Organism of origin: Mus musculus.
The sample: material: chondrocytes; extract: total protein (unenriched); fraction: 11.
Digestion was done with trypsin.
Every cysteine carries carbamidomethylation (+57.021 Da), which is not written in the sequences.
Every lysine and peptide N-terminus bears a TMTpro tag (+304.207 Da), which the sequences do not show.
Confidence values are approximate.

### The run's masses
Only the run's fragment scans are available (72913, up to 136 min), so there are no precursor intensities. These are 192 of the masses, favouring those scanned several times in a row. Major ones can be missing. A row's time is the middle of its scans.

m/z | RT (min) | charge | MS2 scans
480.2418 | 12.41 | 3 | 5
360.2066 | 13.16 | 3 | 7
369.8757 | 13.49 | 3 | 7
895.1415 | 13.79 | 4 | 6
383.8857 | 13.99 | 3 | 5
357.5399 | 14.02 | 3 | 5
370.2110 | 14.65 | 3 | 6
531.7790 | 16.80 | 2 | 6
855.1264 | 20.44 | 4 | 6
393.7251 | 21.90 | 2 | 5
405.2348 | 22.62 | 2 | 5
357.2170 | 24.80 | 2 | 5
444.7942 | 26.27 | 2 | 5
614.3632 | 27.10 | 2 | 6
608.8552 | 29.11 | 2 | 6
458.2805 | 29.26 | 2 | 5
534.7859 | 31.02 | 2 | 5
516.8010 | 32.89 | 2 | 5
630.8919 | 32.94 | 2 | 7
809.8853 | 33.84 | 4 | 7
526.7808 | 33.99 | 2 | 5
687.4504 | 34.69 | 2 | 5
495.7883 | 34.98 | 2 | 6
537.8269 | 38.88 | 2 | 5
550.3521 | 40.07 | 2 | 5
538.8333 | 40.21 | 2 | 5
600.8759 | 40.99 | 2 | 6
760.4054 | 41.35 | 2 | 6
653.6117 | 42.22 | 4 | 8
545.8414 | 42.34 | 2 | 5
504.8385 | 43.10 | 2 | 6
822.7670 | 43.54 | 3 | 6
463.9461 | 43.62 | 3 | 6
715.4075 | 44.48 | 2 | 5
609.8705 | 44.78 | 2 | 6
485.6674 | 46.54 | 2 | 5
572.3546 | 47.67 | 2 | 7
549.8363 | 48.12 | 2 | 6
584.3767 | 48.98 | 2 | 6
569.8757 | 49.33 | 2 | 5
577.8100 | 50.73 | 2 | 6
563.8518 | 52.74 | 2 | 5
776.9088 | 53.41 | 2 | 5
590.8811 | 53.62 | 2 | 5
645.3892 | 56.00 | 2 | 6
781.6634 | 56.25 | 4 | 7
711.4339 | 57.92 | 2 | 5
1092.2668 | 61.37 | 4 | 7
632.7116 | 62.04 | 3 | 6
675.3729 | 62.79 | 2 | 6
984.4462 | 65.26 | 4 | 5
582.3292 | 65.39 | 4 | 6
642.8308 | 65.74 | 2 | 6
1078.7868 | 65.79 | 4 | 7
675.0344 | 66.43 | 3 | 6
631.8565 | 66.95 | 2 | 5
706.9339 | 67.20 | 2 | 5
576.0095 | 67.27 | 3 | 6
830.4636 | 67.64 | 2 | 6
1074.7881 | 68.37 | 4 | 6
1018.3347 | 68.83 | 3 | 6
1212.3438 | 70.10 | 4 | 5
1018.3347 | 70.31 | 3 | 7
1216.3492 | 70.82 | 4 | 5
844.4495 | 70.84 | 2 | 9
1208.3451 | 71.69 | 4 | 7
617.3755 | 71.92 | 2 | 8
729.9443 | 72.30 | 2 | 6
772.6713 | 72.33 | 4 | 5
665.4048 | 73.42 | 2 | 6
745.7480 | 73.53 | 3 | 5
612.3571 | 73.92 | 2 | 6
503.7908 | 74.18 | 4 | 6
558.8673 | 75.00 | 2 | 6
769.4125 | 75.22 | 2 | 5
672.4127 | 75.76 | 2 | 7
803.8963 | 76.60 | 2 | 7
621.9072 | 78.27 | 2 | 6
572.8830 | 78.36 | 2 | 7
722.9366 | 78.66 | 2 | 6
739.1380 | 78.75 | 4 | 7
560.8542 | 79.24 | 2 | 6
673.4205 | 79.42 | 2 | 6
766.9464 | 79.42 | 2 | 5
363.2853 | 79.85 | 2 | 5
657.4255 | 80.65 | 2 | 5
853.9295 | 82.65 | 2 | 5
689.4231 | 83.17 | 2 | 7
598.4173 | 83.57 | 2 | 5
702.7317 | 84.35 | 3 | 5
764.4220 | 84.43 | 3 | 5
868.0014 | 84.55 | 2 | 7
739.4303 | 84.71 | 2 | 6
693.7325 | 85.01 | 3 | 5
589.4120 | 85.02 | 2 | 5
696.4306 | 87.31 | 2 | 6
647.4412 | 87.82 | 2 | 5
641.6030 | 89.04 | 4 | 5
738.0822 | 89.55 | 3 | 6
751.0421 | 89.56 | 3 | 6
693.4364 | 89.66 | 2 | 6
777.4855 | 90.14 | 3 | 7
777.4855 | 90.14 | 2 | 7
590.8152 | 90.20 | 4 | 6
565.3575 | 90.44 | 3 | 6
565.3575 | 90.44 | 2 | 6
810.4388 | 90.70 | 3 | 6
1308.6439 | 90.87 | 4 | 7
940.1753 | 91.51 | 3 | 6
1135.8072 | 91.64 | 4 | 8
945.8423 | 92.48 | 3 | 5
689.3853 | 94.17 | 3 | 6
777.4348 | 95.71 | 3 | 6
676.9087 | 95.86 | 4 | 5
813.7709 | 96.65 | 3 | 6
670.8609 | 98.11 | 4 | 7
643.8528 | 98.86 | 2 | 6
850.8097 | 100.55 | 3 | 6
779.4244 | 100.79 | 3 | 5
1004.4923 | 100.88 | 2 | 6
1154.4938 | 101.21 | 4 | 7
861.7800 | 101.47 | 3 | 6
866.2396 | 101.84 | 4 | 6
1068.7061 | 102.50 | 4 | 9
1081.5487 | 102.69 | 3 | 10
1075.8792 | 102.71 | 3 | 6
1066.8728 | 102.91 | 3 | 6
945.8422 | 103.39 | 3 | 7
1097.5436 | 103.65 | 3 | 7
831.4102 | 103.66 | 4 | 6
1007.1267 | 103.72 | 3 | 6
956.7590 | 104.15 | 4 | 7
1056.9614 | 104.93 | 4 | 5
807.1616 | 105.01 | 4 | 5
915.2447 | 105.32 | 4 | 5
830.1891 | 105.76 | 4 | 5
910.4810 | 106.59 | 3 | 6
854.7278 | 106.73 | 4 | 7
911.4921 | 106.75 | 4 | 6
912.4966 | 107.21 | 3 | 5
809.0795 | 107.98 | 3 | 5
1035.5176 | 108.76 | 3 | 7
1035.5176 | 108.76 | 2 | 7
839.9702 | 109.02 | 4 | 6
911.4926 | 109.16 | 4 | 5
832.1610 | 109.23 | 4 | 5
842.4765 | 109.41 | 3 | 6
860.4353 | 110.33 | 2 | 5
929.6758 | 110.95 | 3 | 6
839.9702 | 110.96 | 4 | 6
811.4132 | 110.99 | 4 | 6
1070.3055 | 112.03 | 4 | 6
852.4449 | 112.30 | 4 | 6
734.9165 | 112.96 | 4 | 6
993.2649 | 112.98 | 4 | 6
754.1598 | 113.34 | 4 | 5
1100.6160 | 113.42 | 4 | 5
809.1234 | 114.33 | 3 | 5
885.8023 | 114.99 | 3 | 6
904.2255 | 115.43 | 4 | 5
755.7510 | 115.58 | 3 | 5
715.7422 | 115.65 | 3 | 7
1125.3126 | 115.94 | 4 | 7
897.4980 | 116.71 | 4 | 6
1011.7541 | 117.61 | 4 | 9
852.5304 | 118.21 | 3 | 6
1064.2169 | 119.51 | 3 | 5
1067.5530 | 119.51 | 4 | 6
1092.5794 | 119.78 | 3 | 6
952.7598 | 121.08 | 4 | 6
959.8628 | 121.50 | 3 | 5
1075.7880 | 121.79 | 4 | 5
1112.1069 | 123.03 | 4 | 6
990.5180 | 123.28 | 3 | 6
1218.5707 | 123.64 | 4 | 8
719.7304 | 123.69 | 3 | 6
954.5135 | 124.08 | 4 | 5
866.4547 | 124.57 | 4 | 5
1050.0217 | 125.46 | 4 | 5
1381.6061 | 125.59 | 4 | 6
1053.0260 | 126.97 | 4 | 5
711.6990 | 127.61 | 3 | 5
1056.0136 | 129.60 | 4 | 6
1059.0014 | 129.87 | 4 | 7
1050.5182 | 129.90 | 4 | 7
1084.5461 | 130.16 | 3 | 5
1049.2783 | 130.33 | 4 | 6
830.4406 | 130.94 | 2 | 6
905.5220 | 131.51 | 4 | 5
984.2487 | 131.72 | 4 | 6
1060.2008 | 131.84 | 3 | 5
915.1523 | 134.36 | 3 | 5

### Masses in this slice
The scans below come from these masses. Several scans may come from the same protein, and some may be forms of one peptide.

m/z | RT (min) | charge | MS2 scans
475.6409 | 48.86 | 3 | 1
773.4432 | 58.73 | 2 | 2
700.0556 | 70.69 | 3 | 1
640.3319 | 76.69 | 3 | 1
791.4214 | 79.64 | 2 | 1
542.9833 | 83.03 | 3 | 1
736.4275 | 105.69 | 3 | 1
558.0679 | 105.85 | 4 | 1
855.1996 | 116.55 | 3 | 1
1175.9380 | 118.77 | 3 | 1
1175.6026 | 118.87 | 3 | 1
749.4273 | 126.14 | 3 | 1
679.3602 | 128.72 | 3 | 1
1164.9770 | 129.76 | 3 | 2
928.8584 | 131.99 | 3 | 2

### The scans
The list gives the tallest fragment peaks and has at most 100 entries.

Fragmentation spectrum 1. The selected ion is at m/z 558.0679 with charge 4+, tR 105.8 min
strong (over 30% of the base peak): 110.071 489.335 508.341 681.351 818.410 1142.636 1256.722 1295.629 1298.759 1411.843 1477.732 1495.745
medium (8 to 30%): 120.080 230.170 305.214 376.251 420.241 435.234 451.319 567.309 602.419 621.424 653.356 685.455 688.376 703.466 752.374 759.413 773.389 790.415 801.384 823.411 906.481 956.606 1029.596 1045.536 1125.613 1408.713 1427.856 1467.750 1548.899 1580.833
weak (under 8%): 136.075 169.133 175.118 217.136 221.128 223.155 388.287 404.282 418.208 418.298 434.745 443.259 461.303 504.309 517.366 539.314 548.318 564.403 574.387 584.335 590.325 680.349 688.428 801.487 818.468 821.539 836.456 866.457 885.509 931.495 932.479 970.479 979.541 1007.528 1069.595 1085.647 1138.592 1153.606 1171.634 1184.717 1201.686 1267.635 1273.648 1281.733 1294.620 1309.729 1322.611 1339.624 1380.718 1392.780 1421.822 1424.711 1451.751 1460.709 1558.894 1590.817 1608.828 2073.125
Leading candidate: DFNHINVELSLLGK with a sodium ion in place of a proton (+21.982 Da); the site is not settled, 0.90
From: Large ribosomal subunit protein uL6 (Rpl9, P51410)
Annotation:
- y1, 451.32
- y2, 508.34
- y3, 621.42
- y5, 821.54
- y7, 1085.65
- y8, 1184.72
- y9, 1298.76
- y10, 1411.84
- y11, 1548.90
- b1, 420.24
- b2, 567.31
- b3, 681.35
- b4, 818.41
- b5, 931.50
- b6, 1045.54
- b8, 1295.63
- b9, 1408.71
- b10, 1495.75
- b11, 1608.83
- y9-NH3, 1281.73
- b4-NH3, 801.38
- b10-H2O, 1477.73
- b11-H2O, 1590.82
- a2, 539.31
- a3, 653.36
- a4, 790.42
- a8, 1267.64
- a9, 1380.72
- a10, 1467.75
- a11, 1580.83
- imm. H, 110.07
- imm. F, 120.08
- intact tag, 305.21

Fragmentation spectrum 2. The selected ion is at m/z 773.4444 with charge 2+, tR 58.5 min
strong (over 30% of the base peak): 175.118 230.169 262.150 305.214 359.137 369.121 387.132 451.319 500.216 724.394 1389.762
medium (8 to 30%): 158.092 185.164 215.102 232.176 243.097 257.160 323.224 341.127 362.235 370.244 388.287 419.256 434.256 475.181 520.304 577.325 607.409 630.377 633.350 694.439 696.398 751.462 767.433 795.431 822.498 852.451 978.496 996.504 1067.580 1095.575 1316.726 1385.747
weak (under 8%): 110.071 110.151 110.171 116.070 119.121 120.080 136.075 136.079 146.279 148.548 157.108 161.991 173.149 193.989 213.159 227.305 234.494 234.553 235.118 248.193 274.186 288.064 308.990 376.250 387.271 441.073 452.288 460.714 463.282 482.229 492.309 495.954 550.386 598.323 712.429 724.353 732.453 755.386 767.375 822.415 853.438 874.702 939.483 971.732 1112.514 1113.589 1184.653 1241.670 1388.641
Leading candidate: GGTGFAGSGVK, 0.99
From: Nitric oxide synthase-interacting protein (Nosip, Q9D6T0)
Annotation:
- y1, 451.32
- y2, 550.39
- y3, 607.41
- y4, 694.44
- y5, 751.46
- y6, 822.50
- y10, 1184.65
- b1, 362.24
- b2, 419.26
- b3, 520.30
- b4, 577.33
- b5, 724.39
- b6, 795.43
- b7, 852.45
- b8, 939.48
- b9, 996.50
- b10, 1095.58
- b9-H2O, 978.50
- a3, 492.31
- a5, 696.40
- a6, 767.43
- a10, 1067.58
- imm. F, 120.08
- intact tag, 305.21

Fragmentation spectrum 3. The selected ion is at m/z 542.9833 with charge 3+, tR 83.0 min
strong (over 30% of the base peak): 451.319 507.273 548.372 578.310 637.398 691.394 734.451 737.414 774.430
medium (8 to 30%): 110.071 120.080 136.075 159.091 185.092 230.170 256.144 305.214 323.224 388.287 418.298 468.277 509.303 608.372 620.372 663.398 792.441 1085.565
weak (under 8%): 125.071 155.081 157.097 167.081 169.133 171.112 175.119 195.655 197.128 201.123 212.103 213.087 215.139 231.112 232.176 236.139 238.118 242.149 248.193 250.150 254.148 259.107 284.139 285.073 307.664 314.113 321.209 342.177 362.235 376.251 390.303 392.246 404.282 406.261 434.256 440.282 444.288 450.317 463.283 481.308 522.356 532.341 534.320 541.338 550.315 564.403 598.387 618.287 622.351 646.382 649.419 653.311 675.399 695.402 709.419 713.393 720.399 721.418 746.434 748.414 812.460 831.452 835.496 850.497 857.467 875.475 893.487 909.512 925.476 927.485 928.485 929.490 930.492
Leading candidate: SDALTTPWK, 0.99
From: Tyrosine-protein kinase JAK1 (Jak1, P52332)
Annotation:
- y1, 451.32
- y2, 637.40
- y3, 734.45
- y4, 835.50
- b1, 392.25
- b2, 507.27
- b3, 578.31
- b4, 691.39
- b5, 792.44
- b6, 893.49
- y2-NH3, 620.37
- b5-H2O, 774.43
- b6-H2O, 875.48
- a3, 550.32
- a4, 663.40
- internal-LT-H2O, 197.13
- internal-LT, 215.14
- internal-PW-CO, 256.14
- internal-PW, 284.14
- imm. W, 159.09
- intact tag, 305.21
Probably co-isolated: GFVEIQTPK/3 at m/z 543.00, with b2 509.30, y2 548.37, b3 608.37, y3 649.42, b4 737.41, b5 850.50

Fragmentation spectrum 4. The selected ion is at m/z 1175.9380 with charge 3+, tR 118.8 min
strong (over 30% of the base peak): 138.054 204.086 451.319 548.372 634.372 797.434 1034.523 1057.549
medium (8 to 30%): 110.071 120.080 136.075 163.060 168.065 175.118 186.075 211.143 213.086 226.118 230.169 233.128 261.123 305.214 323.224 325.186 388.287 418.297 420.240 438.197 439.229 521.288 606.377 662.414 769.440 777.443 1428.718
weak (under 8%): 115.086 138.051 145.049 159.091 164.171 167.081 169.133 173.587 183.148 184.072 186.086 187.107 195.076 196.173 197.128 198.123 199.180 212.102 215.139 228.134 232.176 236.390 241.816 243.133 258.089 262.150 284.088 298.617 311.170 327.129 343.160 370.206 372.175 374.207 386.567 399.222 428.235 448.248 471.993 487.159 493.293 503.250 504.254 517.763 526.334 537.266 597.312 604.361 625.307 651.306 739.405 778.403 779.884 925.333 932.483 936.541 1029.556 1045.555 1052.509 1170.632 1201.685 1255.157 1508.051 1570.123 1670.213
Leading candidate: DTIYPYLEEIPDPQVNWIPCDNPK picked at isotope +1, 0.98
From: Pantetheinase (Vnn1, Q9Z0K8)
Annotation:
- y1, 451.32
- y2, 548.37
- y3, 662.41
- y4, 777.44
- y6, 1034.52
- y6++, 517.76
- b1, 420.24
- b2, 521.29
- b3, 634.37
- b4, 797.43
- b6, 1057.55
- b7, 1170.63
- b9, 1428.72
- a2, 493.29
- a3, 606.38
- a4, 769.44
- a6, 1029.56
- internal-IP-CO, 183.15
- internal-TI-H2O, 197.13
- internal-PQ-CO, 198.12
- internal-IP, 211.14
- internal-NP, 212.10
- internal-PD, 213.09
- internal-TI, 215.14
- internal-PQ, 226.12
- internal-QV, 228.13
- internal-YP-CO, 233.13
- internal-LE, 243.13
- internal-PC, 258.09
- internal-YP, 261.12
- internal-PQV, 325.19
- internal-DNP, 327.13
- internal-LEE, 372.18
- internal-IYP, 374.21
- internal-PDPQ, 438.20
- internal-PQVN, 439.23
- internal-PCDN, 487.16
- internal-PYLE, 503.25
- internal-IYPY, 537.27
- internal-PQVNW, 625.31
- internal-PDPQVN, 651.31
- imm. Y, 136.08
- imm. W, 159.09
- intact tag, 305.21
- internal-PYLE 13C, 504.25

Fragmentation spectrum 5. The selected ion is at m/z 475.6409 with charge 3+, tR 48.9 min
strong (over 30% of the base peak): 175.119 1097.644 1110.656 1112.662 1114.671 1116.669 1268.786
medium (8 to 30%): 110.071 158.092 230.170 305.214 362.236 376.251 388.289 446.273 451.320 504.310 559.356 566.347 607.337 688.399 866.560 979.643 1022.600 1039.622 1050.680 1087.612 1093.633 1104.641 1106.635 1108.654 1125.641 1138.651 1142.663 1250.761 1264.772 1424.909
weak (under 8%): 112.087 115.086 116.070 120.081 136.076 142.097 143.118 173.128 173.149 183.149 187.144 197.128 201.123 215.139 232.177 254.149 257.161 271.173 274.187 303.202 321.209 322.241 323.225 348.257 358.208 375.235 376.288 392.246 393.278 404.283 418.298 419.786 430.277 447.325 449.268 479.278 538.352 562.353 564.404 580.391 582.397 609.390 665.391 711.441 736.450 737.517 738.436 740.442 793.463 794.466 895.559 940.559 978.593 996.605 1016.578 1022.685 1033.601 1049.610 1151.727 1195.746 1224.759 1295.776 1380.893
Leading candidate: KELATVR, 0.99
From: Large ribosomal subunit protein uL6 (Rpl9, P51410)
Annotation:
- y1, 175.12
- y2, 274.19
- y3, 375.24
- y4, 446.27
- y5, 559.36
- y6, 688.40
- b1, 737.52
- b2, 866.56
- b3, 979.64
- b4, 1050.68
- b5, 1151.73
- y1-NH3, 158.09
- y2-NH3, 257.16
- y3-NH3, 358.21
- a4, 1022.69
- prec, 1424.91
- imm. R-NH3, 112.09
- intact tag, 305.21

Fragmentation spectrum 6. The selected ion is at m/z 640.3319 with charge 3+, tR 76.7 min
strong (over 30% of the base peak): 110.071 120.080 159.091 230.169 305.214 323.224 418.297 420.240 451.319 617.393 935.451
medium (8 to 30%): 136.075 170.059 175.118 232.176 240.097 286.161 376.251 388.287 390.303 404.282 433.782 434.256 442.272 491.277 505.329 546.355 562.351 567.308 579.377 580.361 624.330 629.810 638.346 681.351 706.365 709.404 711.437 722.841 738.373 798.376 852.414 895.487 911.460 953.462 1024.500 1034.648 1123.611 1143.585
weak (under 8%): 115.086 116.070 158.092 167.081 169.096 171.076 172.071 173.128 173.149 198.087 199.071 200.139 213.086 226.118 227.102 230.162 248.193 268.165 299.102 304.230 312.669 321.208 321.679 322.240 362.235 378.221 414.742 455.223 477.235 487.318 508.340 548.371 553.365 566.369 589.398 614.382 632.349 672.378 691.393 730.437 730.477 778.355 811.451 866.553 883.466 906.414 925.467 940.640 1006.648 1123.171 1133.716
Leading candidate: N[Deamidated]FGGGNTAWEEK, 0.99
From: Protein disulfide isomerase Creld2 (Creld2, Q9CYA0)
Annotation:
- y1, 451.32
- y2, 580.36
- y3, 709.40
- y4, 895.49
- b1, 420.24
- b2, 567.31
- b3, 624.33
- b4, 681.35
- b5, 738.37
- b6, 852.41
- b7, 953.46
- b8, 1024.50
- y2-H2O, 562.35
- y3-H2O, 691.39
- b7-H2O, 935.45
- a7, 925.47
- internal-GGG, 172.07
- imm. F, 120.08
- imm. W, 159.09
- intact tag, 305.21

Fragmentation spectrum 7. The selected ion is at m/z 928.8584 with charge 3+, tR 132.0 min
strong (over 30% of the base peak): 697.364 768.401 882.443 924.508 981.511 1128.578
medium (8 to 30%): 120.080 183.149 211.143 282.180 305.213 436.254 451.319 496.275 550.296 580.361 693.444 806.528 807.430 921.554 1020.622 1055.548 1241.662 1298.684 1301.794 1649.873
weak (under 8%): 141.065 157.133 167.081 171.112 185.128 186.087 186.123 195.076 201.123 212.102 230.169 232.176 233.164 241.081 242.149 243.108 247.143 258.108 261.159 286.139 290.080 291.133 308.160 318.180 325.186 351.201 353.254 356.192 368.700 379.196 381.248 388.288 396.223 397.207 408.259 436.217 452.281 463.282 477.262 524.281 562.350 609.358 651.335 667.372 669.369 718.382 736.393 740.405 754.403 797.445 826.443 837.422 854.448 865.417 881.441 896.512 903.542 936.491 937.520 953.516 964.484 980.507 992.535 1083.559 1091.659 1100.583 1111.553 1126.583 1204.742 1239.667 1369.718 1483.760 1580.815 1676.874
Leading candidate: MNFANVFIGANPLAVDLLEK, 0.99
From: Mitogen-activated protein kinase 14 (Mapk14, P47811)
Annotation:
- y1, 451.32
- y2, 580.36
- y3, 693.44
- y4, 806.53
- y5, 921.55
- y6, 1020.62
- y7, 1091.66
- y8, 1204.74
- y9, 1301.79
- b1, 436.25
- b2, 550.30
- b3, 697.36
- b4, 768.40
- b5, 882.44
- b6, 981.51
- b7, 1128.58
- b8, 1241.66
- b9, 1298.68
- b10, 1369.72
- b11, 1483.76
- b12, 1580.82
- y2-H2O, 562.35
- y5-H2O, 903.54
- b5-NH3, 865.42
- b6-NH3, 964.48
- b7-NH3, 1111.55
- b13-NH3, 1676.87
- a1, 408.26
- a3, 669.37
- a4, 740.41
- a5, 854.45
- a6, 953.52
- a7, 1100.58
- internal-LA-CO, 157.13
- internal-IG, 171.11
- internal-PL-CO, 183.15
- internal-LA, 185.13
- internal-AN, 186.09
- internal-PL, 211.14
- internal-NP, 212.10
- internal-FI-CO, 233.16
- internal-IGA, 242.15
- internal-GAN, 243.11
- internal-VF, 247.14
- internal-FI, 261.16
- internal-PLA, 282.18
- internal-AVD, 286.14
- internal-FIG, 318.18
- internal-NPL, 325.19
- internal-IGAN, 356.19
- internal-PLAV, 381.25
- internal-ANPL, 396.22
- internal-PLAVD, 496.28
- internal-PLAVDL, 609.36
- imm. F, 120.08
- intact tag, 305.21

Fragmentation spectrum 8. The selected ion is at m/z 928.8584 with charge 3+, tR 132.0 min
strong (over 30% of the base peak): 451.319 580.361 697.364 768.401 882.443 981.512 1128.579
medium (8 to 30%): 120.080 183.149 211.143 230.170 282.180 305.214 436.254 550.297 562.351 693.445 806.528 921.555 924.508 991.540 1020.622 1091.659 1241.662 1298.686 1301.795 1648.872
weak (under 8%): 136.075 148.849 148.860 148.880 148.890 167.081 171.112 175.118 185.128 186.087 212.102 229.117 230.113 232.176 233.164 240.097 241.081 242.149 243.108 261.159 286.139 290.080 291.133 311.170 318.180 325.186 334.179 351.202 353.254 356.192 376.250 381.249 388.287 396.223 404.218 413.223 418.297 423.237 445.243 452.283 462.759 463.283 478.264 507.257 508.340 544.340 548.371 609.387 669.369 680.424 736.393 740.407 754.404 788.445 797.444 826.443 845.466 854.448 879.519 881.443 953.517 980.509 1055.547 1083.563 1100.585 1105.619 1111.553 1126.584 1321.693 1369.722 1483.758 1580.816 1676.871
The same precursor as scan 7 and at about the same time. Recurring here: that scan's y1, y2, y3, y4, y5, y6, y7 and y9.
Leading candidate: MNFANVFIGANPLAVDLLEK, 0.99
From: Mitogen-activated protein kinase 14 (Mapk14, P47811)
Annotation:
- y1, 451.32
- y2, 580.36
- y3, 693.45
- y4, 806.53
- y5, 921.56
- y6, 1020.62
- y7, 1091.66
- y9, 1301.80
- b1, 436.25
- b2, 550.30
- b3, 697.36
- b4, 768.40
- b5, 882.44
- b6, 981.51
- b7, 1128.58
- b8, 1241.66
- b9, 1298.69
- b10, 1369.72
- b11, 1483.76
- b12, 1580.82
- y2-H2O, 562.35
- b7-NH3, 1111.55
- b13-NH3, 1676.87
- a3, 669.37
- a4, 740.41
- a5, 854.45
- a6, 953.52
- a7, 1100.59
- internal-IG, 171.11
- internal-PL-CO, 183.15
- internal-LA, 185.13
- internal-AN, 186.09
- internal-PL, 211.14
- internal-NP, 212.10
- internal-DL, 229.12
- internal-FI-CO, 233.16
- internal-IGA, 242.15
- internal-GAN, 243.11
- internal-FI, 261.16
- internal-PLA, 282.18
- internal-AVD, 286.14
- internal-FIG, 318.18
- internal-NPL, 325.19
- internal-IGAN, 356.19
- internal-PLAV, 381.25
- internal-ANPL, 396.22
- imm. F, 120.08
- intact tag, 305.21

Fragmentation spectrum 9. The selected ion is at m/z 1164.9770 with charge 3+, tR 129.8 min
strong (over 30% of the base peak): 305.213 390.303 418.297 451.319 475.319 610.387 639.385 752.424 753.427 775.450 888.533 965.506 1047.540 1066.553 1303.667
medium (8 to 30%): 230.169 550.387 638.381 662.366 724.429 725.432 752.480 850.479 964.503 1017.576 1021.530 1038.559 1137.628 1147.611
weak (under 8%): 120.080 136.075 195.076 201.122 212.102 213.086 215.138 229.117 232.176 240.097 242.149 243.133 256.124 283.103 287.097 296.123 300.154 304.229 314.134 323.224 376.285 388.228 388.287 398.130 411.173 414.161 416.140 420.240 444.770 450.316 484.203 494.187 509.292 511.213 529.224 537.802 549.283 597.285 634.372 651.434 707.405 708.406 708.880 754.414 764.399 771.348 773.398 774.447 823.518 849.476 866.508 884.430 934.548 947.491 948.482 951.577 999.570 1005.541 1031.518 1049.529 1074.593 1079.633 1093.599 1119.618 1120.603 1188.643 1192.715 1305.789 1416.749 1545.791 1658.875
Leading candidate: DELILEGNDIELVSNSAALIQQATTVK, 0.99
From: Large ribosomal subunit protein uL6 (Rpl9, P51410)
Annotation:
- y1, 451.32
- y2, 550.39
- y3, 651.43
- y4, 752.48
- y5, 823.52
- y6, 951.58
- y7, 1079.63
- y8, 1192.72
- b1, 420.24
- b2, 549.28
- b3, 662.37
- b4, 775.45
- b5, 888.53
- b6, 1017.58
- b7, 1074.59
- b8, 1188.64
- b9, 1303.67
- b10, 1416.75
- b11, 1545.79
- b12, 1658.88
- y6-NH3, 934.55
- b6-H2O, 999.57
- a3, 634.37
- internal-GND, 287.10
- internal-LEG, 300.15
- internal-EGND, 416.14
- intact tag, 305.21

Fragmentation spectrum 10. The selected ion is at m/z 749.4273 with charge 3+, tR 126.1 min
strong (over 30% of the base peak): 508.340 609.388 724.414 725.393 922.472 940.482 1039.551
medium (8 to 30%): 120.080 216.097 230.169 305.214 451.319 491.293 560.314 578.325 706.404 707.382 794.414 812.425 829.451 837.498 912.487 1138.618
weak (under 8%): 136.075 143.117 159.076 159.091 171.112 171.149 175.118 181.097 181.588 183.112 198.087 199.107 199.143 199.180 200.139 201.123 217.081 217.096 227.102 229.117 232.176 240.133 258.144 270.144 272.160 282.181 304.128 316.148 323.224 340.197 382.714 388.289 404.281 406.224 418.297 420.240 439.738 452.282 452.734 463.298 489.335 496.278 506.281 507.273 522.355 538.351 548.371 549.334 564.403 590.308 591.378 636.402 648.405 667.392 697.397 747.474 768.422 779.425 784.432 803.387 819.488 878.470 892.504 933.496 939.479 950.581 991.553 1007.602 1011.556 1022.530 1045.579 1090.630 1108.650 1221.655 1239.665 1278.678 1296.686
Leading candidate: WSFSQVVTGLIDTGK, 0.99
From: Superkiller complex protein 3 (Skic3, F8VPK0)
Annotation:
- y1, 451.32
- y2, 508.34
- y3, 609.39
- y4, 724.41
- y5, 837.50
- y6, 950.58
- y7, 1007.60
- y8, 1108.65
- b1, 491.29
- b2, 578.33
- b3, 725.39
- b4, 812.43
- b5, 940.48
- b6, 1039.55
- b7, 1138.62
- b8, 1239.67
- b9, 1296.69
- y3-H2O, 591.38
- y4-H2O, 706.40
- y5-H2O, 819.49
- y8-H2O, 1090.63
- b2-H2O, 560.31
- b3-H2O, 707.38
- b4-H2O, 794.41
- b5-H2O, 922.47
- b6-NH3, 1022.53
- b8-H2O, 1221.66
- b9-H2O, 1278.68
- a1, 463.30
- a3, 697.40
- a4, 784.43
- a5, 912.49
- a6, 1011.56
- internal-GL-CO, 143.12
- internal-TG, 159.08
- internal-GL, 171.11
- internal-VV-CO, 171.15
- internal-VT-H2O, 183.11
- internal-SQ-H2O, 198.09
- internal-VV, 199.14
- internal-VT, 201.12
- internal-SQ, 216.10
- internal-DT, 217.08
- internal-ID, 229.12
- internal-VTG-H2O, 240.13
- internal-VTG, 258.14
- internal-TGL, 272.16
- imm. F, 120.08
- imm. W, 159.09
- intact tag, 305.21

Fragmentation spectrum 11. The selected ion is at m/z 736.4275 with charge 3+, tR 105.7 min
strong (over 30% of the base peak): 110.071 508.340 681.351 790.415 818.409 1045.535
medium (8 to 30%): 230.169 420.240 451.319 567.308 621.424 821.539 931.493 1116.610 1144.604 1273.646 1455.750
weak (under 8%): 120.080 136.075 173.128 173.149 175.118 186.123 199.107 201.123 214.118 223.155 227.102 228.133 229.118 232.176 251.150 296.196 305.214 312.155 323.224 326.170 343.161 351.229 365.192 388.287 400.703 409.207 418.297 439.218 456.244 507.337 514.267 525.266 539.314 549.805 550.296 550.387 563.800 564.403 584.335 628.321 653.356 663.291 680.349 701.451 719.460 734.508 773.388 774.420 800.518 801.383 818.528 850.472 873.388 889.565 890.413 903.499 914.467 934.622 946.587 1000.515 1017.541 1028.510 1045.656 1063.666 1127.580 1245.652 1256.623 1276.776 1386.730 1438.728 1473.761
Compared with scan 1, the neutral mass is about 21.98 Da lighter. Shared peaks include scan 1's b3, b4, b5, b6, y1, y2, y3 and y5. Moved by the same mass: scan 1's b8 to 1273.65, b9 to 1386.73, b10 to 1473.76, y7 to 1063.67, y9 to 1276.78.
Leading candidate: DFNHINVELSLLGK, 0.99
From: Large ribosomal subunit protein uL6 (Rpl9, P51410)
Annotation:
- y1, 451.32
- y2, 508.34
- y3, 621.42
- y4, 734.51
- y5, 821.54
- y6, 934.62
- y7, 1063.67
- y9, 1276.78
- b1, 420.24
- b2, 567.31
- b3, 681.35
- b4, 818.41
- b5, 931.49
- b6, 1045.54
- b7, 1144.60
- b8, 1273.65
- b9, 1386.73
- b10, 1473.76
- b12++, 850.47
- y7-H2O, 1045.66
- b4-NH3, 801.38
- b4-H2O++, 400.70
- b5-NH3, 914.47
- b6-NH3, 1028.51
- b6-H2O++, 514.27
- b7-NH3, 1127.58
- b7-H2O++, 563.80
- b8-NH3, 1256.62
- b8-H2O++, 628.32
- b10-H2O, 1455.75
- a2, 539.31
- a3, 653.36
- a4, 790.42
- a5, 903.50
- a6, 1017.54
- a7, 1116.61
- a8, 1245.65
- internal-LS-CO, 173.13
- internal-NV-CO, 186.12
- internal-LS, 201.12
- internal-NV, 214.12
- internal-HI-CO, 223.16
- internal-IN, 228.13
- internal-VE, 229.12
- internal-HI, 251.15
- internal-NVE, 343.16
- internal-NHI, 365.19
- internal-INVE, 456.24
- imm. H, 110.07
- imm. F, 120.08
- intact tag, 305.21
Probably co-isolated: LSLTVAVDSAPEVAVK/3 at m/z 736.44, with y2 550.39, b4 719.46, b5 818.53, b6 889.57, y6 946.59

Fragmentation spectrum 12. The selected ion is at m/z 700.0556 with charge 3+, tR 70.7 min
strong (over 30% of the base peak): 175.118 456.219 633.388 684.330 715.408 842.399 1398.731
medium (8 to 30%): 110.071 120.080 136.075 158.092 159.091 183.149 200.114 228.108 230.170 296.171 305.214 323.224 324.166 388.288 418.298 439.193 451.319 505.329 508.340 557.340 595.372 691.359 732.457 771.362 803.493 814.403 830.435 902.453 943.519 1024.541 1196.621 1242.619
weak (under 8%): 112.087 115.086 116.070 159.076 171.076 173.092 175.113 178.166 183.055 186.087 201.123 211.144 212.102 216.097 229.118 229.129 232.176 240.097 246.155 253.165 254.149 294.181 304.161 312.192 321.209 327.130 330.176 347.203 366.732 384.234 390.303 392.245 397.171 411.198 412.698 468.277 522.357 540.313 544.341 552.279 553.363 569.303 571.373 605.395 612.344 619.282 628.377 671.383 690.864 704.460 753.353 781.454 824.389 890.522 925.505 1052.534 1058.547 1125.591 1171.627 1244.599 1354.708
Leading candidate: SLQVASQQGNWSGK, 0.99
From: Superkiller complex protein 3 (Skic3, F8VPK0)
Annotation:
- y1, 451.32
- y2, 508.34
- y3, 595.37
- y4, 781.45
- b1, 392.25
- b2, 505.33
- b3, 633.39
- b4, 732.46
- b5, 803.49
- b6, 890.52
- a3, 605.40
- a4, 704.46
- imm. W, 159.09
- intact tag, 305.21

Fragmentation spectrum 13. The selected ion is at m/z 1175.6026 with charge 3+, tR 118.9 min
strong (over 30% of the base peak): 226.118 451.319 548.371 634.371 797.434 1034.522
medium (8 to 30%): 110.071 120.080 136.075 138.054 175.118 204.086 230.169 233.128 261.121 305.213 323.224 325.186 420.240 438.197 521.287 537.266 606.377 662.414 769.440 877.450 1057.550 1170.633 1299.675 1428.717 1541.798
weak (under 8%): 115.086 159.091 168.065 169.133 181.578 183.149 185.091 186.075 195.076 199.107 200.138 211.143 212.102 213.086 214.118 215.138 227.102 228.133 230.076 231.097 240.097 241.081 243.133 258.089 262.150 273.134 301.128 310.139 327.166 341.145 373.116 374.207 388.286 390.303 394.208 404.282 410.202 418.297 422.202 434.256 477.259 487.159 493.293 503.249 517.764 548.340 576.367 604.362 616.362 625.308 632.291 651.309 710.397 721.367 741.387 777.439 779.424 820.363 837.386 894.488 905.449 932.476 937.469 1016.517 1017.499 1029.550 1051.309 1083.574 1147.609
Leading candidate: DTIYPYLEEIPDPQVNWIPCDNPK, 0.99
From: Pantetheinase (Vnn1, Q9Z0K8)
Annotation:
- y1, 451.32
- y2, 548.37
- y3, 662.41
- y4, 777.44
- y5, 937.47
- y6, 1034.52
- y6++, 517.76
- y7, 1147.61
- b1, 420.24
- b2, 521.29
- b3, 634.37
- b4, 797.43
- b5, 894.49
- b6, 1057.55
- b7, 1170.63
- b8, 1299.68
- b9, 1428.72
- b10, 1541.80
- y6-H2O, 1016.52
- y6-NH3, 1017.50
- y12-H2O++, 877.45
- b3-H2O, 616.36
- b4-H2O, 779.42
- a2, 493.29
- a3, 606.38
- a4, 769.44
- a6, 1029.55
- internal-IP-CO, 183.15
- internal-PD-CO, 185.09
- internal-QV-CO, 200.14
- internal-IP, 211.14
- internal-NP, 212.10
- internal-PD, 213.09
- internal-VN, 214.12
- internal-TI, 215.14
- internal-PQ, 226.12
- internal-QV, 228.13
- internal-DN, 230.08
- internal-YP-CO, 233.13
- internal-LE, 243.13
- internal-PC, 258.09
- internal-YP, 261.12
- internal-NW-CO, 273.13
- internal-NW, 301.13
- internal-PDP, 310.14
- internal-PQV, 325.19
- internal-DPQ, 341.15
- internal-PCD, 373.12
- internal-IYP, 374.21
- internal-PDPQ, 438.20
- internal-PCDN, 487.16
- internal-PYLE, 503.25
- internal-IYPY, 537.27
- internal-PQVNW, 625.31
- internal-PYLEE, 632.29
- internal-PDPQVN, 651.31
- imm. Y, 136.08
- imm. W, 159.09
- intact tag, 305.21

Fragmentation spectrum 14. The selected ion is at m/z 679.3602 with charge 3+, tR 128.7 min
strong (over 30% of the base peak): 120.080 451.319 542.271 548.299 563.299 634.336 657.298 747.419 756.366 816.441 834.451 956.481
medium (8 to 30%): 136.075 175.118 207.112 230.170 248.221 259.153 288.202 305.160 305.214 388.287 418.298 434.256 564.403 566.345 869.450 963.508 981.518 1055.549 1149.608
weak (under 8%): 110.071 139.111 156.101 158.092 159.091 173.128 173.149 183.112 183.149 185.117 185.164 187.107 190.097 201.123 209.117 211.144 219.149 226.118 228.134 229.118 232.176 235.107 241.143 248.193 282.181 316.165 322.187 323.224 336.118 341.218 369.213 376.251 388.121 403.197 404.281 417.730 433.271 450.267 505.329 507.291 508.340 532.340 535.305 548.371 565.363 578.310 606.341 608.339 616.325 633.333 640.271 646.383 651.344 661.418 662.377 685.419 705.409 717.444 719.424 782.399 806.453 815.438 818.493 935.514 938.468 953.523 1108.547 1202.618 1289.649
Leading candidate: EEALSFVSLVDGYFR, 0.99
From: Tyrosine-protein kinase JAK1 (Jak1, P52332)
Annotation:
- y1, 175.12
- y2, 322.19
- y4, 542.27
- y5, 657.30
- y6, 756.37
- y7, 869.45
- y8, 956.48
- y9, 1055.55
- y10, 1202.62
- y11, 1289.65
- b1, 434.26
- b2, 563.30
- b3, 634.34
- b4, 747.42
- b5, 834.45
- b6, 981.52
- y1-NH3, 158.09
- y2-NH3, 305.16
- y5-NH3, 640.27
- y8-H2O, 938.47
- b3-H2O, 616.33
- b5-H2O, 816.44
- b6-H2O, 963.51
- b8-H2O, 1149.61
- a2, 535.31
- a3, 606.34
- a4, 719.42
- a5, 806.45
- a6, 953.52
- internal-LS-CO, 173.13
- internal-LS-H2O, 183.11
- internal-VS, 187.11
- internal-LS, 201.12
- internal-SF-CO, 207.11
- internal-SF, 235.11
- internal-DGY, 336.12
- imm. F, 120.08
- imm. Y, 136.08
- intact tag, 305.21

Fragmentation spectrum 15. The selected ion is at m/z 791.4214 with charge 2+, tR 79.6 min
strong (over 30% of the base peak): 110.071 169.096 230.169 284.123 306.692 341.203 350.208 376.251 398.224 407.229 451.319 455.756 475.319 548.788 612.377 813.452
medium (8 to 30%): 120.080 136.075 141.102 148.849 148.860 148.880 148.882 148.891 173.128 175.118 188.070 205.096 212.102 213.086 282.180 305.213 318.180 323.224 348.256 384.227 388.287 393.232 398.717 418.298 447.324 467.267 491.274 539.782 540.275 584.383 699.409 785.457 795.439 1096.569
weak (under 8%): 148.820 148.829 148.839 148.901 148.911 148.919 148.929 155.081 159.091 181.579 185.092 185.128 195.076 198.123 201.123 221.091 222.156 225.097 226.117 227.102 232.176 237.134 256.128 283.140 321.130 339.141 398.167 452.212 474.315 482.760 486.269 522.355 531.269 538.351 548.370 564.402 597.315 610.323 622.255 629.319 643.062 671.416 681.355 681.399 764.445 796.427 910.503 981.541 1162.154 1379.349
Leading candidate: AVHSNPADPALW, 0.99
From: Superkiller complex protein 3 (Skic3, F8VPK0)
Annotation:
- y1, 205.10
- y2, 318.18
- y4, 486.27
- b1, 376.25
- b2, 475.32
- b3, 612.38
- b4, 699.41
- b5, 813.45
- b6, 910.50
- b6++, 455.76
- b7, 981.54
- b7++, 491.27
- b8, 1096.57
- b8++, 548.79
- b9++, 597.32
- b4-H2O, 681.40
- b5-H2O, 795.44
- b5-NH3, 796.43
- b7-NH3++, 482.76
- b8-H2O++, 539.78
- b8-NH3++, 540.28
- a1, 348.26
- a2, 447.32
- a3, 584.38
- a4, 671.42
- a5, 785.46
- internal-PAL, 282.18
- internal-NPA, 283.14
- internal-PAD, 284.12
- internal-HSN-H2O, 321.13
- internal-HSN, 339.14
- internal-NPAD, 398.17
- internal-PADPA, 452.21
- imm. H, 110.07
- imm. W, 159.09
- intact tag, 305.21

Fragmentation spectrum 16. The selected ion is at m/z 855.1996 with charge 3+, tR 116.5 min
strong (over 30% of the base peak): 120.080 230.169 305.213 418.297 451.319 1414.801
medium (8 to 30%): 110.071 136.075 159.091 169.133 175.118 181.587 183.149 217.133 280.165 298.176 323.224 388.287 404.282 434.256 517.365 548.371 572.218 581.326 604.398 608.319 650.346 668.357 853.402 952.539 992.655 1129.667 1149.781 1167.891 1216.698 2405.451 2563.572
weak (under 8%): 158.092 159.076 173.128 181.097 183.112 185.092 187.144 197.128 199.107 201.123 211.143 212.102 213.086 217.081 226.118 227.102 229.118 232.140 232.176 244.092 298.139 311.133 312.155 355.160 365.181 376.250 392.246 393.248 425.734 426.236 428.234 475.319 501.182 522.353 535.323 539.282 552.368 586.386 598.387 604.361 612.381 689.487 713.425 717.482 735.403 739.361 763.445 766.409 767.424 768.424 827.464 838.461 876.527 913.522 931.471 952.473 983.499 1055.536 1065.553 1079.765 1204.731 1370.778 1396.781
Leading candidate: LVSLKPTSGPVLTIGLFGR, 0.99
From: Pantetheinase (Vnn1, Q9Z0K8)
Annotation:
- y1, 175.12
- y2, 232.14
- y7, 763.45
- y8, 876.53
- y11, 1129.67
- y12, 1216.70
- y14, 1414.80
- b1, 418.30
- b2, 517.37
- b3, 604.40
- b4, 717.48
- b5, 1149.78
- y1-NH3, 158.09
- y14-H2O, 1396.78
- b3-H2O, 586.39
- a4, 689.49
- prec, 2563.57
- internal-PTSGPV, 539.28
- imm. F, 120.08
- intact tag, 305.21
Probably co-isolated: SSEMNVLIPTEGGDFNEFPVPEQFK/4 at m/z 855.69, with y1 451.32, y2 598.39, b3 608.32, b4 739.36, b5 853.40, b6 952.47, y5 952.54, b7 1065.55

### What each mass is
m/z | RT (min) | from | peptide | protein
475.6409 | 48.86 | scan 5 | KELATVR | Rpl9
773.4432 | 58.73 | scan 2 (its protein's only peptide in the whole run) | GGTGFAGSGVK | Nosip (rests on one peptide)
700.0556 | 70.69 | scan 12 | SLQVASQQGNWSGK | Skic3
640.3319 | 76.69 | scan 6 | N[Deamidated]FGGGNTAWEEK | Creld2
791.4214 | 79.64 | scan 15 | AVHSNPADPALW | Skic3
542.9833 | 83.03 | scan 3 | SDALTTPWK | Jak1
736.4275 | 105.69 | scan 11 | DFNHINVELSLLGK | Rpl9
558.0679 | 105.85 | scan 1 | DFNHINVELSLLGK + a sodium ion in place of a proton (+21.982 Da) (site open) | Rpl9
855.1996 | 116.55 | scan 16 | LVSLKPTSGPVLTIGLFGR | Vnn1
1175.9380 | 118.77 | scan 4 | DTIYPYLEEIPDPQVNWIPCDNPK picked at isotope +1 | Vnn1
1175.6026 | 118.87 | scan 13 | DTIYPYLEEIPDPQVNWIPCDNPK | Vnn1
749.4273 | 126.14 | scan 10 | WSFSQVVTGLIDTGK | Skic3
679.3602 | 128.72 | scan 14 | EEALSFVSLVDGYFR | Jak1
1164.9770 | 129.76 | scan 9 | DELILEGNDIELVSNSAALIQQATTVK | Rpl9
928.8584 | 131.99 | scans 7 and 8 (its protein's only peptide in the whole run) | MNFANVFIGANPLAVDLLEK | Mapk14 (rests on one peptide)

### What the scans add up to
- Scans 1, 5, 9 and 11: 3 peptides of Large ribosomal subunit protein uL6 (Rpl9, P51410). These scans cover residues 37-50, 65-71 and 142-168 of its 192 residues.
- Scans 3 and 14: 2 peptides of Tyrosine-protein kinase JAK1 (Jak1, P52332). These scans cover residues 400-414 and 682-690 of its 1153 residues.
- Scans 4, 13 and 16: 2 peptides of Pantetheinase (Vnn1, Q9Z0K8). These scans cover residues 92-115 and 461-479 of its 512 residues.
- Scans 10, 12 and 15: 3 peptides of Superkiller complex protein 3 (Skic3, F8VPK0). These scans cover residues 1184-1195, 1326-1340 and 1425-1438 of its 1563 residues.